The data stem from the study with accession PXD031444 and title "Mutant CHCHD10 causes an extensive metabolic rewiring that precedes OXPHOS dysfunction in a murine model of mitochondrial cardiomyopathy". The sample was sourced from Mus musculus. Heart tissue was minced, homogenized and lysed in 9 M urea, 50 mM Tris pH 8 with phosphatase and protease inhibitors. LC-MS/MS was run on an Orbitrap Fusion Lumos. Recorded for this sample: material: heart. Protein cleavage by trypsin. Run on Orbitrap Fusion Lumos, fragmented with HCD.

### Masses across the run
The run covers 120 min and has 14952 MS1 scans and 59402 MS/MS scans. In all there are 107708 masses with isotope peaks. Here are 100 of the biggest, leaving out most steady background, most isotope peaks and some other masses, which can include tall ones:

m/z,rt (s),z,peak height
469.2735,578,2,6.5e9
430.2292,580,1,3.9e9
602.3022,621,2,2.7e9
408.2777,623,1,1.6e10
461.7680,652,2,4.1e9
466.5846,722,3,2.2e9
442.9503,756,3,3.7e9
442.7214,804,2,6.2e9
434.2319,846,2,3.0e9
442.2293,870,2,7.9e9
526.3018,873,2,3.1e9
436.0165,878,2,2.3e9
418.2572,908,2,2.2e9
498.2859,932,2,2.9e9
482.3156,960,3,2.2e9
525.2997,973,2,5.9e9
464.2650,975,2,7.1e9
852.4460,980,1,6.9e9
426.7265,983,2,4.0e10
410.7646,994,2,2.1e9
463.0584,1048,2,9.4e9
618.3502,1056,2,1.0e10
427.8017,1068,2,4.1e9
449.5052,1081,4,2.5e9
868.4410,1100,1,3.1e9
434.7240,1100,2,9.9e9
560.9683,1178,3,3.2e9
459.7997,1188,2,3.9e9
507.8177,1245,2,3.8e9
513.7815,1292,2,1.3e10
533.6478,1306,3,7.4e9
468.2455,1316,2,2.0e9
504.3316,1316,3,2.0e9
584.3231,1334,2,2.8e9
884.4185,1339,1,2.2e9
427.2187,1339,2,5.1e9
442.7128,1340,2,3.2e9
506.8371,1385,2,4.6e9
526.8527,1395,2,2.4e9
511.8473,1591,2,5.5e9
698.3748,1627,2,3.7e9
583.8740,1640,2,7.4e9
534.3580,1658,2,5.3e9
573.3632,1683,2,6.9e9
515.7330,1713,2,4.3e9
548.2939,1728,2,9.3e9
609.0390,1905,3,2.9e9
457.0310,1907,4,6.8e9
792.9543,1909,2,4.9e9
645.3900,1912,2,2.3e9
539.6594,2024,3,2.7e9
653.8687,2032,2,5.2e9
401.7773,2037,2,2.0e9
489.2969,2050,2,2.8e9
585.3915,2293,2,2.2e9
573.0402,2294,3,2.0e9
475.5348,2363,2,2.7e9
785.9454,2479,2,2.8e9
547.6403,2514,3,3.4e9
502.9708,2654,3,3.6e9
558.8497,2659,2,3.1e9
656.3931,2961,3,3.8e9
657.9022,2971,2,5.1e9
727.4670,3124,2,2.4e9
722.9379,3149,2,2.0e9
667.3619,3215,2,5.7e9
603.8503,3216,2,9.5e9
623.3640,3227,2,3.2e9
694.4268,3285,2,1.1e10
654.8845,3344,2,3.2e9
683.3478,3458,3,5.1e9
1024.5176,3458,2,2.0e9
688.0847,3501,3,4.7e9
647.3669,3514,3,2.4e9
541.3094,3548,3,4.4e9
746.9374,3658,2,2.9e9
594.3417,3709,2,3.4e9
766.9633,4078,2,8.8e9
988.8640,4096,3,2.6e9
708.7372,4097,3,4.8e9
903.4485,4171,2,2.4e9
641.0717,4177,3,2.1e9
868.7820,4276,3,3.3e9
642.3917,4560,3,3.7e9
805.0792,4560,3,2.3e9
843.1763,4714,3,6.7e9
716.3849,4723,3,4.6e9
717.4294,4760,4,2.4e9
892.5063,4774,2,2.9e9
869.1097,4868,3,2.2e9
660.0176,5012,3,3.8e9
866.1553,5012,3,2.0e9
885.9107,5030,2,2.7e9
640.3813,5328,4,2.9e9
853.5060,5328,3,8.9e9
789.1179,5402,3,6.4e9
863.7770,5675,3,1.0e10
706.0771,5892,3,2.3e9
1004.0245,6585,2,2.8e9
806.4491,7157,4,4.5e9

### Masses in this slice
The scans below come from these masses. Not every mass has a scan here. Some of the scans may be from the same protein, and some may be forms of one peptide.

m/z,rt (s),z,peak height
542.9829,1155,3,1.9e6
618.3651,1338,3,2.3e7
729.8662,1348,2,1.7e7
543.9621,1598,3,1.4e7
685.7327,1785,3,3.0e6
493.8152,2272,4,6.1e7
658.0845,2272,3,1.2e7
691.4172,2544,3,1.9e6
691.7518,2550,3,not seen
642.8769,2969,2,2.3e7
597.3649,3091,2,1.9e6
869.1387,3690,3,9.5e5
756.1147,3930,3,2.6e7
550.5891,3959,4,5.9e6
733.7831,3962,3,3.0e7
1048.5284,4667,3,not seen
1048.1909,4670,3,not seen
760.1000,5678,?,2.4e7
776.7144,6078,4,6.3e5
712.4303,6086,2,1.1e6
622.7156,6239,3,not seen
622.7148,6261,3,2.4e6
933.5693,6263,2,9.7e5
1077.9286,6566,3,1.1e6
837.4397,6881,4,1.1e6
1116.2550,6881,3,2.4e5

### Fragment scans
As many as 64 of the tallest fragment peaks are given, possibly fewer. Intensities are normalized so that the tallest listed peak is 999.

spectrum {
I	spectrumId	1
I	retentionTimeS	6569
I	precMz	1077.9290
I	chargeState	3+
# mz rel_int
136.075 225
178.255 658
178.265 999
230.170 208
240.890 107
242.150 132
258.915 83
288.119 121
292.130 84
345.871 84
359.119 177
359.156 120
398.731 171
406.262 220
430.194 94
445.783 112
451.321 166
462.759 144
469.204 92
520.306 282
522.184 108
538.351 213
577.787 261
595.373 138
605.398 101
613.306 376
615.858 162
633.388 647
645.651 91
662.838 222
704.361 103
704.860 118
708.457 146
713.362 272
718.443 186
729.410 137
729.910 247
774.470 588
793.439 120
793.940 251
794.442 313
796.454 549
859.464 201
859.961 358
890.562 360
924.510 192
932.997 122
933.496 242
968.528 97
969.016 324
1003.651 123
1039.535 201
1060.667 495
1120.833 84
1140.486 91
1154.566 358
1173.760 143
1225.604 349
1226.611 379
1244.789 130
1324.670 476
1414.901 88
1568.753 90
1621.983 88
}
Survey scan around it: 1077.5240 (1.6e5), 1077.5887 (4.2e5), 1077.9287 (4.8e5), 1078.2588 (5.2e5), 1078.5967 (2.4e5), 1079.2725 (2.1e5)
Sequence: [TMTpro]-TNLYQDDAVTGEAAGLALGLVM[Oxidation]LGSK[TMTpro] 90%
Protein: 26S proteasome non-ATPase regulatory subunit 1 (Psmd1, Q3TXS7)
Ions assigned:
mz,ion
451.32,y_1+
538.35,y_2+
595.37,y_3+
708.46,y_4+
406.26,b_1+
520.31,b_2+
633.39,b_3+
796.45,b_4+
924.51,b_5+
1039.54,b_6+
1154.57,b_7+
1225.60,b_8+
1324.67,b_9+
890.56,y_6-CH4SO+
1003.65,y_7-CH4SO+
1060.67,y_8-CH4SO+
1173.76,y_9-CH4SO+
1244.79,y_10-CH4SO+
1414.90,y_12-CH4SO+
605.40,a_3+
242.15,internal-AGL
288.12,internal-TGE
359.12,internal-QDD
359.16,internal-TGEA
522.18,internal-YQDD
136.08,imm. Y
1226.61,b_8+ isotope

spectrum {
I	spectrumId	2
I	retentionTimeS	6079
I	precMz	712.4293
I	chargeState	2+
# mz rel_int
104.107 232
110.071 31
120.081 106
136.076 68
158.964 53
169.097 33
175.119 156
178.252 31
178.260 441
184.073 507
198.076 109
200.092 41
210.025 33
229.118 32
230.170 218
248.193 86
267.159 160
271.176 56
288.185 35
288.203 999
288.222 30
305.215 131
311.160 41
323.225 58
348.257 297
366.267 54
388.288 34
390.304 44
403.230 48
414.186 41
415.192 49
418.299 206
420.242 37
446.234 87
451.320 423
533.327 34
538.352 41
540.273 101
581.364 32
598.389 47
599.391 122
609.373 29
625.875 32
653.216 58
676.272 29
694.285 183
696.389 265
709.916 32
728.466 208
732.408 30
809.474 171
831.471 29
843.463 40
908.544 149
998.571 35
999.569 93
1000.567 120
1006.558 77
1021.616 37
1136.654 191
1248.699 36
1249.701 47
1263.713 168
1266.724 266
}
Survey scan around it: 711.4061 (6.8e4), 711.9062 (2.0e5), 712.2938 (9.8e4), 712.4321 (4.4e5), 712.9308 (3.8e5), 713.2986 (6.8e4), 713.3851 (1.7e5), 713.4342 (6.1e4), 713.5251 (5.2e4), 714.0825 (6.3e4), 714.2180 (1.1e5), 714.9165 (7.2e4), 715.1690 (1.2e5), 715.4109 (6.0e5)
Sequence: [TMTpro]-LYDLVIDLR 99%
Protein: D-2-hydroxyglutarate dehydrogenase, mitochondrial (D2hgdh, Q8CIM3)
Ions assigned:
mz,ion
175.12,y_1+
288.20,y_2+
403.23,y_3+
728.47,y_6+
1006.56,y_8+
418.30,b_1+
581.36,b_2+
696.39,b_3+
809.47,b_4+
908.54,b_5+
1136.65,b_7+
271.18,y_2-NH3+
390.30,a_1+
136.08,imm. Y
305.22,whole tag

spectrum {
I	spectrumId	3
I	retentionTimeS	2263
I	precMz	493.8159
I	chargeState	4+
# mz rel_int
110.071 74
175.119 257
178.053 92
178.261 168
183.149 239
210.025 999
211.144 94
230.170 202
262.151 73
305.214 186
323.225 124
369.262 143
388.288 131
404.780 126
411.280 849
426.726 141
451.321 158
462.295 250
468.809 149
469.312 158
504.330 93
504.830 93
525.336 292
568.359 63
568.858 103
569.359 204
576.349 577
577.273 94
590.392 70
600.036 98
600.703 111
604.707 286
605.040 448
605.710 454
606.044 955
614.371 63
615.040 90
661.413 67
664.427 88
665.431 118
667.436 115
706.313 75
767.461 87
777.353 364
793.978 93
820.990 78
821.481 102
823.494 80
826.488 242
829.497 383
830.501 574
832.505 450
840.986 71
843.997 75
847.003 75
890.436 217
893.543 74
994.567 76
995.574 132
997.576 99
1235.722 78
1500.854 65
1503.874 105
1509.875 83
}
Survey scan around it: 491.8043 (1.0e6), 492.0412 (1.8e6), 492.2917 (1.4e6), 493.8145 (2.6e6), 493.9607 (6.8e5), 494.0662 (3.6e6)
Sequence: [TMTpro]-K[TMTpro]ADIDLTK[TMTpro]R 98%
Protein: Small ribosomal subunit protein uS13 (Rps18, P62270)
Ions assigned:
mz,ion
175.12,y_1+
411.28,y_4++
525.34,y_6++
1235.72,y_8+
369.26,b_1++
404.78,b_2++
462.30,b_3++
576.35,b_5++
590.39,y_2-NH3+
305.21,whole tag

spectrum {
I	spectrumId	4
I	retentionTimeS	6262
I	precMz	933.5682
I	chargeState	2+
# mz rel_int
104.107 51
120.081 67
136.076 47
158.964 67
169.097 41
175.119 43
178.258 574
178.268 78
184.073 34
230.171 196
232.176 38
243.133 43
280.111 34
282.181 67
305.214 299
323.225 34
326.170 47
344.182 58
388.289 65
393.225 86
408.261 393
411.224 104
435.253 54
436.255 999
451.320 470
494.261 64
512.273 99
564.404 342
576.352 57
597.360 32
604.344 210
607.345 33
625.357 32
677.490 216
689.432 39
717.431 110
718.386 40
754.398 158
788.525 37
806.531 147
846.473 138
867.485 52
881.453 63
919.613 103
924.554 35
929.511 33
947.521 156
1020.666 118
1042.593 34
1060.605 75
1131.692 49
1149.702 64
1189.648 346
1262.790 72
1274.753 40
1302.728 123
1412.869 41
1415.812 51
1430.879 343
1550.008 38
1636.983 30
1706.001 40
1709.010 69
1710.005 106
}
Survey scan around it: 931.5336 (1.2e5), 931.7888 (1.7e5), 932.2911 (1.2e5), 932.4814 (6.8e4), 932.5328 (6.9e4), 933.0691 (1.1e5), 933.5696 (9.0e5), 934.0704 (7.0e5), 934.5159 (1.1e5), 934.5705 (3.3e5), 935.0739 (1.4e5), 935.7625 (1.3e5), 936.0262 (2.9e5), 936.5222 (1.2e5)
Sequence: [TMTpro]-MPALETLEILK[TMTpro] 99%
Protein: Pyruvate dehydrogenase phosphatase regulatory subunit, mitochondrial (Pdpr, Q7TSQ8)
Ions assigned:
mz,ion
451.32,y_1+
564.40,y_2+
677.49,y_3+
806.53,y_4+
919.61,y_5+
1020.67,y_6+
1149.70,y_7+
1262.79,y_8+
1430.88,y_10+
436.26,b_1+
604.34,b_3+
717.43,b_4+
846.47,b_5+
947.52,b_6+
1060.61,b_7+
1189.65,b_8+
1302.73,b_9+
1415.81,b_10+
788.53,y_4-H2O+
1131.69,y_7-H2O+
1412.87,y_10-H2O+
929.51,b_6-H2O+
1042.59,b_7-H2O+
408.26,a_1+
576.35,a_3+
689.43,a_4+
924.55,p-H2O++
169.10,internal-PA
243.13,internal-LE
282.18,internal-PAL
326.17,internal-LET-H2O
344.18,internal-LET
411.22,internal-PALE
512.27,internal-PALET
625.36,internal-PALETL
305.21,whole tag

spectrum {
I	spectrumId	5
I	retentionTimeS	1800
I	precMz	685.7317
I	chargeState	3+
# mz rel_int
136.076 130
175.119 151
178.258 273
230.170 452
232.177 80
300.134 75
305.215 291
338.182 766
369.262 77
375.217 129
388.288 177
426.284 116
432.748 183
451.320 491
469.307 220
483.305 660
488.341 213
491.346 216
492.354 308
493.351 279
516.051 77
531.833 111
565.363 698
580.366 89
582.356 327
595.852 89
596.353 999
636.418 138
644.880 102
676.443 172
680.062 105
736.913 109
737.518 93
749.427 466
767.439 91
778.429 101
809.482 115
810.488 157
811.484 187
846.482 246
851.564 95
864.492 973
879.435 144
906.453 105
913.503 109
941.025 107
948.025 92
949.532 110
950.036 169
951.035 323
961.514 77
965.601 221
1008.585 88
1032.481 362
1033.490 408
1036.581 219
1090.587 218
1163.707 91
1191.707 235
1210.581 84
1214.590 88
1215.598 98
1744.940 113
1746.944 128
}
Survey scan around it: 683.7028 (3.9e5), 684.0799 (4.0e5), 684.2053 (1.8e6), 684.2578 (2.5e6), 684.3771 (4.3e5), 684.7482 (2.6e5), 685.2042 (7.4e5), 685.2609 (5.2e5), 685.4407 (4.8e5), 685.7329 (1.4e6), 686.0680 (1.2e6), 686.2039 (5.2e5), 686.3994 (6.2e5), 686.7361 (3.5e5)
Sequence: unassigned

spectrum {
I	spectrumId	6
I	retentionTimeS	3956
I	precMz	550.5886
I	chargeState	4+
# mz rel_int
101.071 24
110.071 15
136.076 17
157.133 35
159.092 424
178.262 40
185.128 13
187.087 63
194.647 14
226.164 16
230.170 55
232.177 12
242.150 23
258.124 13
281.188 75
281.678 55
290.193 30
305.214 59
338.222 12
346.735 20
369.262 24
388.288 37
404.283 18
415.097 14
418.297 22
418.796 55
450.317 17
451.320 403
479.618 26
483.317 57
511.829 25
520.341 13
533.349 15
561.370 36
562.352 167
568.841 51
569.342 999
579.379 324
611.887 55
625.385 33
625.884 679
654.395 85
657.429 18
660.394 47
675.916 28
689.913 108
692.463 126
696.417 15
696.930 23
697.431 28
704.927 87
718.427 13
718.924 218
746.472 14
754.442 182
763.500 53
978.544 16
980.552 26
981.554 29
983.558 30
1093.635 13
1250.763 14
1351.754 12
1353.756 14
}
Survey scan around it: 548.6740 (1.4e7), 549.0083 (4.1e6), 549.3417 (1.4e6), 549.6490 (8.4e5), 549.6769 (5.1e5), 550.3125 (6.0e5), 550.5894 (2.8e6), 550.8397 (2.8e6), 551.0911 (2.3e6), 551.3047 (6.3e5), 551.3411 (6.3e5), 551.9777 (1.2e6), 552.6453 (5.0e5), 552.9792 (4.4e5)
Sequence: [TMTpro]-K[TMTpro]VEGDIWALQK[TMTpro] 99%
Protein: Large ribosomal subunit protein mL49 (Mrpl49, Q9CQ40)
Ions assigned:
mz,ion
451.32,y_1+
226.16,y_1++
579.38,y_2+
290.19,y_2++
692.46,y_3+
346.74,y_3++
763.50,y_4+
369.26,b_1++
418.80,b_2++
483.32,b_3++
511.83,b_4++
569.34,b_5++
1250.76,b_6+
625.88,b_6++
718.92,b_7++
754.44,b_8++
561.37,y_2-H2O+
562.35,y_2-NH3+
281.68,y_2-NH3++
338.22,y_3-NH3++
746.47,y_4-NH3+
157.13,internal-AL-CO
185.13,internal-AL
242.15,internal-LQ
258.12,internal-WA
101.07,imm. Q
159.09,imm. W
305.21,whole tag

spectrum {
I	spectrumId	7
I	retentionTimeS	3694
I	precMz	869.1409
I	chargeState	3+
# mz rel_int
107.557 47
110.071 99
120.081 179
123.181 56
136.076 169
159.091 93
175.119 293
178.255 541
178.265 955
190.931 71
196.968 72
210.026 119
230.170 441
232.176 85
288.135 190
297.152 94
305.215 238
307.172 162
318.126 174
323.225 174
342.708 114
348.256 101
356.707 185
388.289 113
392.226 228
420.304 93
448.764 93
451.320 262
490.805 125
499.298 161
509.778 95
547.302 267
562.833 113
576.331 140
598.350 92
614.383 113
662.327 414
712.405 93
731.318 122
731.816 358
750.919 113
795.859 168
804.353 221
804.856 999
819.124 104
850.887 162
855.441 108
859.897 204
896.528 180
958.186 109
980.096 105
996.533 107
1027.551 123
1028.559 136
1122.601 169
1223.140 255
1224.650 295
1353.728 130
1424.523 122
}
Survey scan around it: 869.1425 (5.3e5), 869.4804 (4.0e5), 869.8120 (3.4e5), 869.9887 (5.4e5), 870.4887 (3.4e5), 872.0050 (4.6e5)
Sequence: [TMTpro]-GHNVALWAVSDK[TMTpro]GDVLC[Carbamidomethyl]R 99%
Protein: Tectonin beta-propeller repeat-containing protein 1 (Tecpr1, Q80VP0)
Ions assigned:
mz,ion
175.12,y_1+
547.30,y_4+
662.33,y_5+
576.33,y_7++
1353.73,y_9+
855.44,y_12++
1122.60,y_17++
499.30,b_2+
307.17,b_3++
712.41,b_4+
356.71,b_4++
392.23,b_5++
896.53,b_6+
448.76,b_6++
318.13,y_2-NH3+
110.07,imm. H
159.09,imm. W
305.22,whole tag

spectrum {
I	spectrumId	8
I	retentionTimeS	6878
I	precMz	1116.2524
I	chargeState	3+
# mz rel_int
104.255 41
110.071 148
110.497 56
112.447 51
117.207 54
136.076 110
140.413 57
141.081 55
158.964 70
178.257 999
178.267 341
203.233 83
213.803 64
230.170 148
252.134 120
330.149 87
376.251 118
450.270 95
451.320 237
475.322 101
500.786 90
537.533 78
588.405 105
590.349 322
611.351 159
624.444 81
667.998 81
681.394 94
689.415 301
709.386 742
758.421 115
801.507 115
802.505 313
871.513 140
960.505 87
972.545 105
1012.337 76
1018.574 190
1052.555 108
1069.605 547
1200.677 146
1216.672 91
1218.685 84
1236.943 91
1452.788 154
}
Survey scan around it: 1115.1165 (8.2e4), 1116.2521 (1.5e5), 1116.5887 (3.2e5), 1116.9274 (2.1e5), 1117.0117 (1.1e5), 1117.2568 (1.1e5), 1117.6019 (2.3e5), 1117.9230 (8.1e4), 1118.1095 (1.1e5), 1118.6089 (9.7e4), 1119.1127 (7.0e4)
Sequence: [TMTpro]-AVDVLSELSYAPMTPDHFPTLFC[Carbamidomethyl]K[TMTpro] 99%
Protein: Pyruvate dehydrogenase phosphatase regulatory subunit, mitochondrial (Pdpr, Q7TSQ8)
Ions assigned:
mz,ion
451.32,y_1+
611.35,y_2+
758.42,y_3+
871.51,y_4+
972.55,y_5+
1069.61,y_6+
1216.67,y_7+
376.25,b_1+
475.32,b_2+
590.35,b_3+
689.42,b_4+
802.51,b_5+
1018.57,b_7+
1218.69,b_9+
1452.79,b_11+
1200.68,b_9-H2O+
330.15,internal-PMT
110.07,imm. H
136.08,imm. Y

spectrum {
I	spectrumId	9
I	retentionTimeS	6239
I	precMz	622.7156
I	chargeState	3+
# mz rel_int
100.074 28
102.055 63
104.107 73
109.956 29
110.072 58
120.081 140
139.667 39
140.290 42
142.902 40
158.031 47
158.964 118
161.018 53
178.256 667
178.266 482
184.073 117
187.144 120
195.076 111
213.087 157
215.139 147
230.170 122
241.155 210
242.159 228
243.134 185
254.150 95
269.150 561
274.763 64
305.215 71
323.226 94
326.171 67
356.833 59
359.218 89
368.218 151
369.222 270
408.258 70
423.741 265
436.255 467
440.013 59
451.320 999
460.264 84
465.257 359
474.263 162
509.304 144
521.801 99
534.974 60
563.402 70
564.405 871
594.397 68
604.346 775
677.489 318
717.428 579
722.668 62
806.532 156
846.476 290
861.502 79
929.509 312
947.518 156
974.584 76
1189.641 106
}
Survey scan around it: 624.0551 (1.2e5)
Same neutral mass as scan 4, at another charge and at about the same time. Shared peaks include that scan's b_4+, b_5+, b_6+, b_8+, y_1+, y_2+, y_3+ and y_4+.
Sequence: [TMTpro]-MPALETLEILK[TMTpro] 99%
Protein: Pyruvate dehydrogenase phosphatase regulatory subunit, mitochondrial (Pdpr, Q7TSQ8)
Ions assigned:
mz,ion
451.32,y_1+
564.41,y_2+
677.49,y_3+
806.53,y_4+
436.26,b_1+
604.35,b_3+
717.43,b_4+
846.48,b_5+
947.52,b_6+
1189.64,b_8+
929.51,b_6-H2O+
408.26,a_1+
187.14,internal-TL-CO
215.14,internal-TL
243.13,internal-LE
102.06,imm. E
305.22,whole tag

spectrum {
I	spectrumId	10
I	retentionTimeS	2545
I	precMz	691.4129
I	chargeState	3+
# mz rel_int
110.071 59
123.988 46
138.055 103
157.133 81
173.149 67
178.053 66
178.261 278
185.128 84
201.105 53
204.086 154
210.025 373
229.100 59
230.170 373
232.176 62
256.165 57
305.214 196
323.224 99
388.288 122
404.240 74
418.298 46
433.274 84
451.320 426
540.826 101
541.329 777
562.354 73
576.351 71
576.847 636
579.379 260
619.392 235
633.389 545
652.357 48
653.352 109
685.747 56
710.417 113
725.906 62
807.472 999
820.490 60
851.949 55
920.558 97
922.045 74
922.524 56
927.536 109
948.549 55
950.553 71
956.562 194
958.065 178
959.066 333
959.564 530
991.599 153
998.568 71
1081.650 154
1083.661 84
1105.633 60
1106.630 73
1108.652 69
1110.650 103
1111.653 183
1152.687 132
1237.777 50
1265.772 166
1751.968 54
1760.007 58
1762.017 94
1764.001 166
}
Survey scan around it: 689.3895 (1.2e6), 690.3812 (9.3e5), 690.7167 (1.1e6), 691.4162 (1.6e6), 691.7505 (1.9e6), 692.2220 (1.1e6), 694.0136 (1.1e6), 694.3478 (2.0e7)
Sequence: [TMTpro]-QK[TMTpro]TDALPMQK[TMTpro] 90%
Protein: Metalloendopeptidase OMA1, mitochondrial (Oma1, Q9D8H7)
Ions assigned:
mz,ion
451.32,y_1+
579.38,y_2+
710.42,y_3+
807.47,y_4+
404.24,y_4++
920.56,y_5+
991.60,y_6+
1106.63,y_7+
820.49,y_9++
433.27,b_1+
1081.65,b_4+
541.33,b_4++
1152.69,b_5+
576.85,b_5++
1265.77,b_6+
633.39,b_6++
562.35,y_2-NH3+
1237.78,a_6+
685.75,p-NH3+++
157.13,internal-AL-CO
185.13,internal-AL
201.11,internal-PM-CO
229.10,internal-PM
305.21,whole tag

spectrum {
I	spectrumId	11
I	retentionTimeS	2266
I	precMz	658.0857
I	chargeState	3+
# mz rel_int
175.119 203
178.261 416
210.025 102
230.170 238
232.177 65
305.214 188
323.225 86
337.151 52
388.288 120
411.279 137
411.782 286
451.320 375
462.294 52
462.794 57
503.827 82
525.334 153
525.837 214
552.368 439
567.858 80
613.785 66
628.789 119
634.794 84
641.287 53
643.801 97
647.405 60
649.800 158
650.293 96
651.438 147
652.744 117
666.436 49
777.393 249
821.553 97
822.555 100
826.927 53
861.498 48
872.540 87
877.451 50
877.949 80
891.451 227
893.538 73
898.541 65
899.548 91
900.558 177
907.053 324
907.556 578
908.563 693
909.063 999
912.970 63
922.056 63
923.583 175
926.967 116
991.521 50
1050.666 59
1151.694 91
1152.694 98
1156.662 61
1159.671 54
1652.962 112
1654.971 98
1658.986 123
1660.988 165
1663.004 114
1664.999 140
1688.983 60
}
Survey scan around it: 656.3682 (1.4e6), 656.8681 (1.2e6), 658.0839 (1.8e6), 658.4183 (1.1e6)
The same neutral mass as scan 3, at another charge and at about the same time. The peaks in common include scan 3's b_3++, y_1+, y_4++ and y_6++.
Sequence: [TMTpro]-K[TMTpro]ADIDLTK[TMTpro]R 80% or something else 20%
Protein: Small ribosomal subunit protein uS13 (Rps18, P62270), if the peptide is right
Ions assigned:
mz,ion
175.12,y_1+
821.55,y_4+
411.28,y_4++
525.33,y_6++
923.58,b_3+
462.29,b_3++
1151.69,b_5+
305.21,whole tag
462.79,b_3++ isotope
822.56,y_4+ isotope
1152.69,b_5+ isotope

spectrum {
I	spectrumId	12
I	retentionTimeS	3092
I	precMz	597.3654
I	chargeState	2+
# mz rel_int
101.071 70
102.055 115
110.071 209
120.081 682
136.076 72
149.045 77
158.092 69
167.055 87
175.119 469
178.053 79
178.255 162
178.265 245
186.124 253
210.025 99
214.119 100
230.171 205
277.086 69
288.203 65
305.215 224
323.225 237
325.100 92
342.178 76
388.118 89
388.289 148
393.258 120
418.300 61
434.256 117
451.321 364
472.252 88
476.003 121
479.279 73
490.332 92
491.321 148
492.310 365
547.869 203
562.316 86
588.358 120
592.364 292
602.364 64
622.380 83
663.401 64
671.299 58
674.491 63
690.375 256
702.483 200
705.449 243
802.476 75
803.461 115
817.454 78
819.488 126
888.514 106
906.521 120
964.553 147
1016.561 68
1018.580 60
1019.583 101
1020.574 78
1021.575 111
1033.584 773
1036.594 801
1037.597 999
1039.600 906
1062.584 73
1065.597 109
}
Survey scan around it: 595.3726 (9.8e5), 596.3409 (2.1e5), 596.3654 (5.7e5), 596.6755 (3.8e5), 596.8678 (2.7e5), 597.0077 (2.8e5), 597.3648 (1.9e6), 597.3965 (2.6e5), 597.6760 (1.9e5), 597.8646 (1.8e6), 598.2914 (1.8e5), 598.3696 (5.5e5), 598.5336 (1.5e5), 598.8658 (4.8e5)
Sequence: [TMTpro]-SSLINSLR 99%
Protein: Mitochondrial ribosome-associated GTPase 1 (Mtg1, Q8R2R6)
Ions assigned:
mz,ion
175.12,y_1+
288.20,y_2+
602.36,y_5+
802.48,y_7+
479.28,b_2+
592.36,b_3+
705.45,b_4+
819.49,b_5+
906.52,b_6+
158.09,y_1-NH3+
472.25,y_4-NH3+
888.51,b_6-H2O+
588.36,p-H2O++
305.22,whole tag

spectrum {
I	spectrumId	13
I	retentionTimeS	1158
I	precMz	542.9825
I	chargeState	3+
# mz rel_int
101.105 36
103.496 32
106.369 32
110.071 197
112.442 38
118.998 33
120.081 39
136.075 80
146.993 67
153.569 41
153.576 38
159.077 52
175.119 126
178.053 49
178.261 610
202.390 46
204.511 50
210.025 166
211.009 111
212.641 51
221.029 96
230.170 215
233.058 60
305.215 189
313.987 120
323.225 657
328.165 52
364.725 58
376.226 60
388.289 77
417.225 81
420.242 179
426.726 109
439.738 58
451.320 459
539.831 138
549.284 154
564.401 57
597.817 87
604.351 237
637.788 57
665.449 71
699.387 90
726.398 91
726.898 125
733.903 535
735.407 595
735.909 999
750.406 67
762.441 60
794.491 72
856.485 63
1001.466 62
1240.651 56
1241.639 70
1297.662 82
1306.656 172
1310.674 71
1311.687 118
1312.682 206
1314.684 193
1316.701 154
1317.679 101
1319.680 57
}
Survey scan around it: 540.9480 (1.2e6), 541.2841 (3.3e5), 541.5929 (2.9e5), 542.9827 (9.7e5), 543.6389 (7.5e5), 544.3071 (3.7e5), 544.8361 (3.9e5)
Sequence: [TMTpro]-DEQRETLK[TMTpro] 99%
Protein: Alanine--tRNA ligase, cytoplasmic (Aars1, Q8BGQ7)
Ions assigned:
mz,ion
451.32,y_1+
564.40,y_2+
665.45,y_3+
794.49,y_4+
539.83,y_6++
604.35,y_7++
420.24,b_1+
549.28,b_2+
417.23,b_4++
305.22,whole tag

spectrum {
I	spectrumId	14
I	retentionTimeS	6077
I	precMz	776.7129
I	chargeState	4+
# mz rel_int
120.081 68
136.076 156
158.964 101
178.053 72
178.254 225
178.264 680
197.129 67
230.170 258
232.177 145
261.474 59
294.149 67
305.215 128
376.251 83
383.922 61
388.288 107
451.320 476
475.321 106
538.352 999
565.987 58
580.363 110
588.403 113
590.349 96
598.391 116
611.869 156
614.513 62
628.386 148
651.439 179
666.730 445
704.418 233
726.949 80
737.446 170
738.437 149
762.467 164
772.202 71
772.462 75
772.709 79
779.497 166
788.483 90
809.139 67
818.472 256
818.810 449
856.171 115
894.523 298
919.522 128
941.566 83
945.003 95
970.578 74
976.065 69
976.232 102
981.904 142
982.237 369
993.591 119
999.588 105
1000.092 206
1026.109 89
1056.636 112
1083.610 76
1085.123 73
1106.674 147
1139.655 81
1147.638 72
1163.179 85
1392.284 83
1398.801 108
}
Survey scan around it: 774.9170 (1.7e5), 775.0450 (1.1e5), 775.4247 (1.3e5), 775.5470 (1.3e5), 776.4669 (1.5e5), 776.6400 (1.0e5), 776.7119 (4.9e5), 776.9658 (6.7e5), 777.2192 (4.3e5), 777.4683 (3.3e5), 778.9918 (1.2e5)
Sequence: [TMTpro]-QK[TMTpro]LEDK[TMTpro]VEDLVDQLSK[TMTpro] 99%
Protein: Thyroid hormone receptor interactor 11 (Trip11, B2RY51)
Ions assigned:
mz,ion
451.32,y_1+
538.35,y_2+
651.44,y_3+
779.50,y_4+
894.52,y_5+
993.59,y_6+
1106.67,y_7+
941.57,y_11++
611.87,b_5++
628.39,b_8+++
999.59,b_9++
666.73,b_9+++
704.42,b_10+++
737.45,b_11+++
1163.18,b_12++
818.47,b_13+++
856.17,b_14+++
762.47,y_4-NH3+
772.46,p-NH3++++
305.22,whole tag
772.71,p-NH3++++ isotope
818.81,b_13+++ isotope
1000.09,b_9++ isotope

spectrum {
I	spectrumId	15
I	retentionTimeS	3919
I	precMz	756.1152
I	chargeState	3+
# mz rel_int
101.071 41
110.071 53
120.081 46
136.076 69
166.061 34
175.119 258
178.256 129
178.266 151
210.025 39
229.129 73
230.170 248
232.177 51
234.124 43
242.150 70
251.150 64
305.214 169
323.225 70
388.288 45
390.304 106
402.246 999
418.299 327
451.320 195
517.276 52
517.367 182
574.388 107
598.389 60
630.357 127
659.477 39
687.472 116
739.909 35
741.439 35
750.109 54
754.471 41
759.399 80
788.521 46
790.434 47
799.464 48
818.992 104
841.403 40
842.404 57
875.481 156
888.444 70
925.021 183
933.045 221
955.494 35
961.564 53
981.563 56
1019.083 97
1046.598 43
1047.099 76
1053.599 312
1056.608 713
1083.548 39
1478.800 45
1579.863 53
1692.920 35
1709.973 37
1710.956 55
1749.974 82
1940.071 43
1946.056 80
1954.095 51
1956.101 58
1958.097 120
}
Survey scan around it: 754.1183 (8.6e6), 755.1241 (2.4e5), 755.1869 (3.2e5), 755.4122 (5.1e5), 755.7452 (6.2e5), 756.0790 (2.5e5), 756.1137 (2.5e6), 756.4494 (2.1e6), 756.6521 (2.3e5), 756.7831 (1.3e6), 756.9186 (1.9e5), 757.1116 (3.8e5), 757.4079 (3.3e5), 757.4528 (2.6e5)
Sequence: [TMTpro]-LVGLTGTK[TMTpro]EEIDGVAR 99%
Protein: Protein SCO1 homolog, mitochondrial (Sco1, Q5SUC9)
Ions assigned:
mz,ion
175.12,y_1+
402.25,y_4+
517.28,y_5+
630.36,y_6+
759.40,y_7+
888.44,y_8+
739.91,y_11++
1579.86,y_12+
790.43,y_12++
1749.97,y_14+
875.48,y_14++
925.02,y_15++
418.30,b_1+
517.37,b_2+
574.39,b_3+
687.47,b_4+
788.52,b_5+
754.47,b_9++
818.99,b_10++
933.05,b_12++
961.56,b_13++
229.13,y_2-NH3+
390.30,a_1+
659.48,a_4+
750.11,p-H2O+++
305.21,whole tag

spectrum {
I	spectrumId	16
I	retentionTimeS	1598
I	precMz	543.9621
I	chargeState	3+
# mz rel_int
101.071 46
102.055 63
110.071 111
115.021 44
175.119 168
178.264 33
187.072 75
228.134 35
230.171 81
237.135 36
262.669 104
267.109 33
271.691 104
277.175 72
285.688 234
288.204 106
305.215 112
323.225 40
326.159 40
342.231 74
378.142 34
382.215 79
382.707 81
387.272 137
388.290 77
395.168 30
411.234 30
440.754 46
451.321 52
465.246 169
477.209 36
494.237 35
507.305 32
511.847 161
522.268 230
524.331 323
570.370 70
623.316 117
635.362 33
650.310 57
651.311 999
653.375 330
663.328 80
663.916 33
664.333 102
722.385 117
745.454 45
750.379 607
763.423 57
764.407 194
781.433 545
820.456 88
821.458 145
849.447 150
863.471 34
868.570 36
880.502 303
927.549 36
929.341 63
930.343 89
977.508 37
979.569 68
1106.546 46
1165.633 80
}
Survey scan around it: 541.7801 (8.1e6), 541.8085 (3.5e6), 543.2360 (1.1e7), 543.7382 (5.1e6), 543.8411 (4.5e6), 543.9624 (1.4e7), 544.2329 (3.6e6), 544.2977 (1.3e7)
Sequence: [TMTpro]-C[Carbamidomethyl]GEVVQEHVIR 99%
Protein: Filamin-binding LIM protein 1 (Fblim1, Q71FD7)
Ions assigned:
mz,ion
175.12,y_1+
288.20,y_2+
387.27,y_3+
524.33,y_4+
262.67,y_4++
653.38,y_5+
781.43,y_6+
880.50,y_7+
440.75,y_7++
979.57,y_8+
1165.63,y_10+
465.25,b_1+
522.27,b_2+
651.31,b_3+
750.38,b_4+
849.45,b_5+
977.51,b_6+
1106.55,b_7+
507.31,y_4-NH3+
635.36,y_5-H2O+
763.42,y_6-H2O+
764.41,y_6-NH3+
382.22,y_6-H2O++
382.71,y_6-NH3++
863.47,y_7-NH3+
663.33,b_9-NH3++
623.32,a_3+
722.39,a_4+
821.46,a_5+
187.07,internal-GE
228.13,internal-VQ
237.14,internal-HV
267.11,internal-EH
395.17,internal-QEH
494.24,internal-VQEH
101.07,imm. Q
102.06,imm. E
110.07,imm. H
305.22,whole tag

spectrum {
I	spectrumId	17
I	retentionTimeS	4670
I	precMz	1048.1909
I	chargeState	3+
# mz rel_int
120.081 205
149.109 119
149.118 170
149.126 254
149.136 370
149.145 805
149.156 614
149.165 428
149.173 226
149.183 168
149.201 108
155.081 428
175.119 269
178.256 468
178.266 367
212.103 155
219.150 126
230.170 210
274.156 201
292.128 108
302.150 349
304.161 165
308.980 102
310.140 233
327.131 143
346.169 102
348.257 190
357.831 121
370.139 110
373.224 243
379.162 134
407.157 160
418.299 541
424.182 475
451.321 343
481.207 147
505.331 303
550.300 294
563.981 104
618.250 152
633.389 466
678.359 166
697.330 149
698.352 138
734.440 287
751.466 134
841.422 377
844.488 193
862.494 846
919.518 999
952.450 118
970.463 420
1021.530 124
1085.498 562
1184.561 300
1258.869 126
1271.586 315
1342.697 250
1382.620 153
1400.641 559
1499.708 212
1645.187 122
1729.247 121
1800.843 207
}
Sequence: [TMTpro]-LSQTQGPPDNPGFVESVDEYQFVER 90%
Protein: Large ribosomal subunit protein mL49 (Mrpl49, Q9CQ40)
Ions assigned:
mz,ion
175.12,y_1+
304.16,y_2+
550.30,y_4+
678.36,y_5+
841.42,y_6+
970.46,y_7+
1085.50,y_8+
1184.56,y_9+
1271.59,y_10+
1400.64,y_11+
1499.71,y_12+
1800.84,y_15+
418.30,b_1+
505.33,b_2+
633.39,b_3+
734.44,b_4+
862.49,b_5+
919.52,b_6+
1342.70,b_10+
952.45,y_7-H2O+
1382.62,y_11-H2O+
844.49,b_5-H2O+
155.08,internal-GP
212.10,internal-NP
292.13,internal-YQ
302.15,internal-PGF
310.14,internal-PPD
327.13,internal-PDN
424.18,internal-PPDN
481.21,internal-PDNPG
120.08,imm. F

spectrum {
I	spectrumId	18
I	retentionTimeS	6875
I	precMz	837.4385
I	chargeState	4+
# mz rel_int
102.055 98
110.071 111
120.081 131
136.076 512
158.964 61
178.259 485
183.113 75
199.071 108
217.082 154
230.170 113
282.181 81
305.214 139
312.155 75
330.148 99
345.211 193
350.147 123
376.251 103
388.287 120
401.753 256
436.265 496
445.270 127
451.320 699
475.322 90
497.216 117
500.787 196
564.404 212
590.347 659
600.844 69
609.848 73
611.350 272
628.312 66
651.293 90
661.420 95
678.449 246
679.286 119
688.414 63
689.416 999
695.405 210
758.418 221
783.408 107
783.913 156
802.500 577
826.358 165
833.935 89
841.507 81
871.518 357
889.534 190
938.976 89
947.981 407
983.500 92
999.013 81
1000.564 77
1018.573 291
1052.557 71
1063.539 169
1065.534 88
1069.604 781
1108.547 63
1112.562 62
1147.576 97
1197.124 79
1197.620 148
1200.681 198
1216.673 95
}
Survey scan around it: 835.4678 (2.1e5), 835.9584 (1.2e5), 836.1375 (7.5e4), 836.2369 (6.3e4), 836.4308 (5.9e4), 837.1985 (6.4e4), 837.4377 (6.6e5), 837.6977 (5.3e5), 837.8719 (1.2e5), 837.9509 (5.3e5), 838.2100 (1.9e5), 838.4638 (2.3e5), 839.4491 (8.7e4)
Same neutral mass as scan 8, in a different charge state and at about the same time. Shared peaks include scan 8's b_4+, b_5+, b_7+, y_1+, y_2+, y_3+, y_6+ and y_7+.
Sequence: [TMTpro]-AVDVLSELSYAPMTPDHFPTLFC[Carbamidomethyl]K[TMTpro] 99%
Protein: Pyruvate dehydrogenase phosphatase regulatory subunit, mitochondrial (Pdpr, Q7TSQ8)
Ions assigned:
mz,ion
451.32,y_1+
611.35,y_2+
758.42,y_3+
1069.60,y_6+
1216.67,y_7+
783.41,y_10++
833.94,y_11++
947.98,y_13++
983.50,y_14++
1108.55,y_16++
376.25,b_1+
475.32,b_2+
590.35,b_3+
689.42,b_4+
802.50,b_5+
889.53,b_6+
1018.57,b_7+
938.98,y_13-H2O++
1000.56,b_7-H2O+
1200.68,b_9-H2O+
661.42,a_4+
199.07,internal-SE-H2O
217.08,internal-SE
330.15,internal-PMT
350.15,internal-PDH
497.22,internal-PDHF
679.29,internal-PMTPDH
102.06,imm. E
110.07,imm. H
120.08,imm. F
136.08,imm. Y
305.21,whole tag
783.91,y_10++ isotope

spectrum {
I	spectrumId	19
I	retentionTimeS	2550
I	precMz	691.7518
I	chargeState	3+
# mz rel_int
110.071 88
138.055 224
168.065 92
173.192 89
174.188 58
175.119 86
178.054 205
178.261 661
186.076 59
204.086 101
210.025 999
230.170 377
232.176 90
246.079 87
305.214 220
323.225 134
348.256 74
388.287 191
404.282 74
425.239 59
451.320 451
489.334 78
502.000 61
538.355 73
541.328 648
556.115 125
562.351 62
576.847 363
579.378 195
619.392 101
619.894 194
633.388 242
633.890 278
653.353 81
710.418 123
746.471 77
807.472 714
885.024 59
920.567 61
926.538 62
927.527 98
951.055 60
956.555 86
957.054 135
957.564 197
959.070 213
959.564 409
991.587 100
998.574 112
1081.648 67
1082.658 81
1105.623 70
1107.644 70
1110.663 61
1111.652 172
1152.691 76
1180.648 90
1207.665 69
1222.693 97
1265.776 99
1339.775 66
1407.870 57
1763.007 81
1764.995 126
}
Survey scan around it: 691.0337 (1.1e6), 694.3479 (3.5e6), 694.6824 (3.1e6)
Sequence: [TMTpro]-QK[TMTpro]TDALPMQK[TMTpro] as its M+1 isotope 99%
Protein: Metalloendopeptidase OMA1, mitochondrial (Oma1, Q9D8H7)
Ions assigned:
mz,ion
451.32,y_1+
579.38,y_2+
710.42,y_3+
807.47,y_4+
991.59,y_6+
1207.67,y_8+
1081.65,b_4+
541.33,b_4++
1152.69,b_5+
576.85,b_5++
1265.78,b_6+
633.39,b_6++
562.35,y_2-NH3+
305.21,whole tag
633.89,b_6++ isotope
1082.66,b_4+ isotope

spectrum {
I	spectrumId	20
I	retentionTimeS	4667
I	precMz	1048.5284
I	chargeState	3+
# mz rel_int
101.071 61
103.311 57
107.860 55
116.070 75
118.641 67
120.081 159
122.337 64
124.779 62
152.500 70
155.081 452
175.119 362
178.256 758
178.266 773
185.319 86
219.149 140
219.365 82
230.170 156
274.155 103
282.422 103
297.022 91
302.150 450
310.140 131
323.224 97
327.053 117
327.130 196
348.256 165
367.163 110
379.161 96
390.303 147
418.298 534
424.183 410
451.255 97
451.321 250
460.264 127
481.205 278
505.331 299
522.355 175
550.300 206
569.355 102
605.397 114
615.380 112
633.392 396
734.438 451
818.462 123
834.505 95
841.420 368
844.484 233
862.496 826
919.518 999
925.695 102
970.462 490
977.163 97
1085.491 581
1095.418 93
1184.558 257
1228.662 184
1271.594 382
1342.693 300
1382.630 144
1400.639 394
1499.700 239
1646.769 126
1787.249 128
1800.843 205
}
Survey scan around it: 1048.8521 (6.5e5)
Sequence: [TMTpro]-LSQTQGPPDNPGFVESVDEYQFVER as its M+1 isotope 90%
Protein: Large ribosomal subunit protein mL49 (Mrpl49, Q9CQ40)
Ions assigned:
mz,ion
175.12,y_1+
550.30,y_4+
841.42,y_6+
970.46,y_7+
1085.49,y_8+
1184.56,y_9+
1271.59,y_10+
1400.64,y_11+
1499.70,y_12+
1646.77,y_13+
1800.84,y_15+
418.30,b_1+
505.33,b_2+
633.39,b_3+
734.44,b_4+
862.50,b_5+
919.52,b_6+
1342.69,b_10+
1382.63,y_11-H2O+
615.38,b_3-H2O+
844.48,b_5-H2O+
390.30,a_1+
605.40,a_3+
834.51,a_5+
155.08,internal-GP
302.15,internal-PGF
310.14,internal-PPD
327.13,internal-PDN
367.16,internal-GPPD
424.18,internal-PPDN
481.21,internal-PDNPG
101.07,imm. Q
120.08,imm. F

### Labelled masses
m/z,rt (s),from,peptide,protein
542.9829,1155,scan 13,[TMTpro]-DEQRETLK[TMTpro],Aars1
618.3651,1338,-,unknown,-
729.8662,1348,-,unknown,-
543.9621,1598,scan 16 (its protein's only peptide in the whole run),[TMTpro]-C[Carbamidomethyl]GEVVQEHVIR,Fblim1 (rests on one peptide)
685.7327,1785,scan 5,unknown,-
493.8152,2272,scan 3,[TMTpro]-K[TMTpro]ADIDLTK[TMTpro]R,Rps18
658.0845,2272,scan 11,[TMTpro]-K[TMTpro]ADIDLTK[TMTpro]R (uncertain),"Rps18, if the peptide is right"
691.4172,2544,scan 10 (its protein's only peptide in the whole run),[TMTpro]-QK[TMTpro]TDALPMQK[TMTpro],Oma1 (rests on one peptide)
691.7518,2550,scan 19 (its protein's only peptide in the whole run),[TMTpro]-QK[TMTpro]TDALPMQK[TMTpro] as its M+1 isotope,Oma1 (rests on one peptide)
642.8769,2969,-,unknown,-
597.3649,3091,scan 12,[TMTpro]-SSLINSLR,Mtg1
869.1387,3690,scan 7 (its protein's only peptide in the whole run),[TMTpro]-GHNVALWAVSDK[TMTpro]GDVLC[Carbamidomethyl]R,Tecpr1 (rests on one peptide)
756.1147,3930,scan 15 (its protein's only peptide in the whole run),[TMTpro]-LVGLTGTK[TMTpro]EEIDGVAR,Sco1 (rests on one peptide)
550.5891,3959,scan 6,[TMTpro]-K[TMTpro]VEGDIWALQK[TMTpro],Mrpl49
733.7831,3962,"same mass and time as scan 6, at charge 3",[TMTpro]-K[TMTpro]VEGDIWALQK[TMTpro],Mrpl49
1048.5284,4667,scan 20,[TMTpro]-LSQTQGPPDNPGFVESVDEYQFVER as its M+1 isotope,Mrpl49
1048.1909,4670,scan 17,[TMTpro]-LSQTQGPPDNPGFVESVDEYQFVER,Mrpl49
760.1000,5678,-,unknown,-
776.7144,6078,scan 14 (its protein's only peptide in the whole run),[TMTpro]-QK[TMTpro]LEDK[TMTpro]VEDLVDQLSK[TMTpro],Trip11 (rests on one peptide)
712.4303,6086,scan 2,[TMTpro]-LYDLVIDLR,D2hgdh
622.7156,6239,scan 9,[TMTpro]-MPALETLEILK[TMTpro],Pdpr
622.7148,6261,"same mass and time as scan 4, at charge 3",[TMTpro]-MPALETLEILK[TMTpro],Pdpr
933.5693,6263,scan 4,[TMTpro]-MPALETLEILK[TMTpro],Pdpr
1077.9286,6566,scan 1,[TMTpro]-TNLYQDDAVTGEAAGLALGLVM[Oxidation]LGSK[TMTpro],Psmd1
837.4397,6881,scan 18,[TMTpro]-AVDVLSELSYAPMTPDHFPTLFC[Carbamidomethyl]K[TMTpro],Pdpr
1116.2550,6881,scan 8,[TMTpro]-AVDVLSELSYAPMTPDHFPTLFC[Carbamidomethyl]K[TMTpro],Pdpr

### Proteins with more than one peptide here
- Scans 4, 8, 9 and 18: 2 peptides of Pyruvate dehydrogenase phosphatase regulatory subunit, mitochondrial (Pdpr, Q7TSQ8). These scans cover residues 342-352 and 630-653 of its 878 residues.
- Scans 6, 17 and 20: 2 peptides of Large ribosomal subunit protein mL49 (Mrpl49, Q9CQ40). These scans cover residues 26-50 and 112-122 of its 166 residues.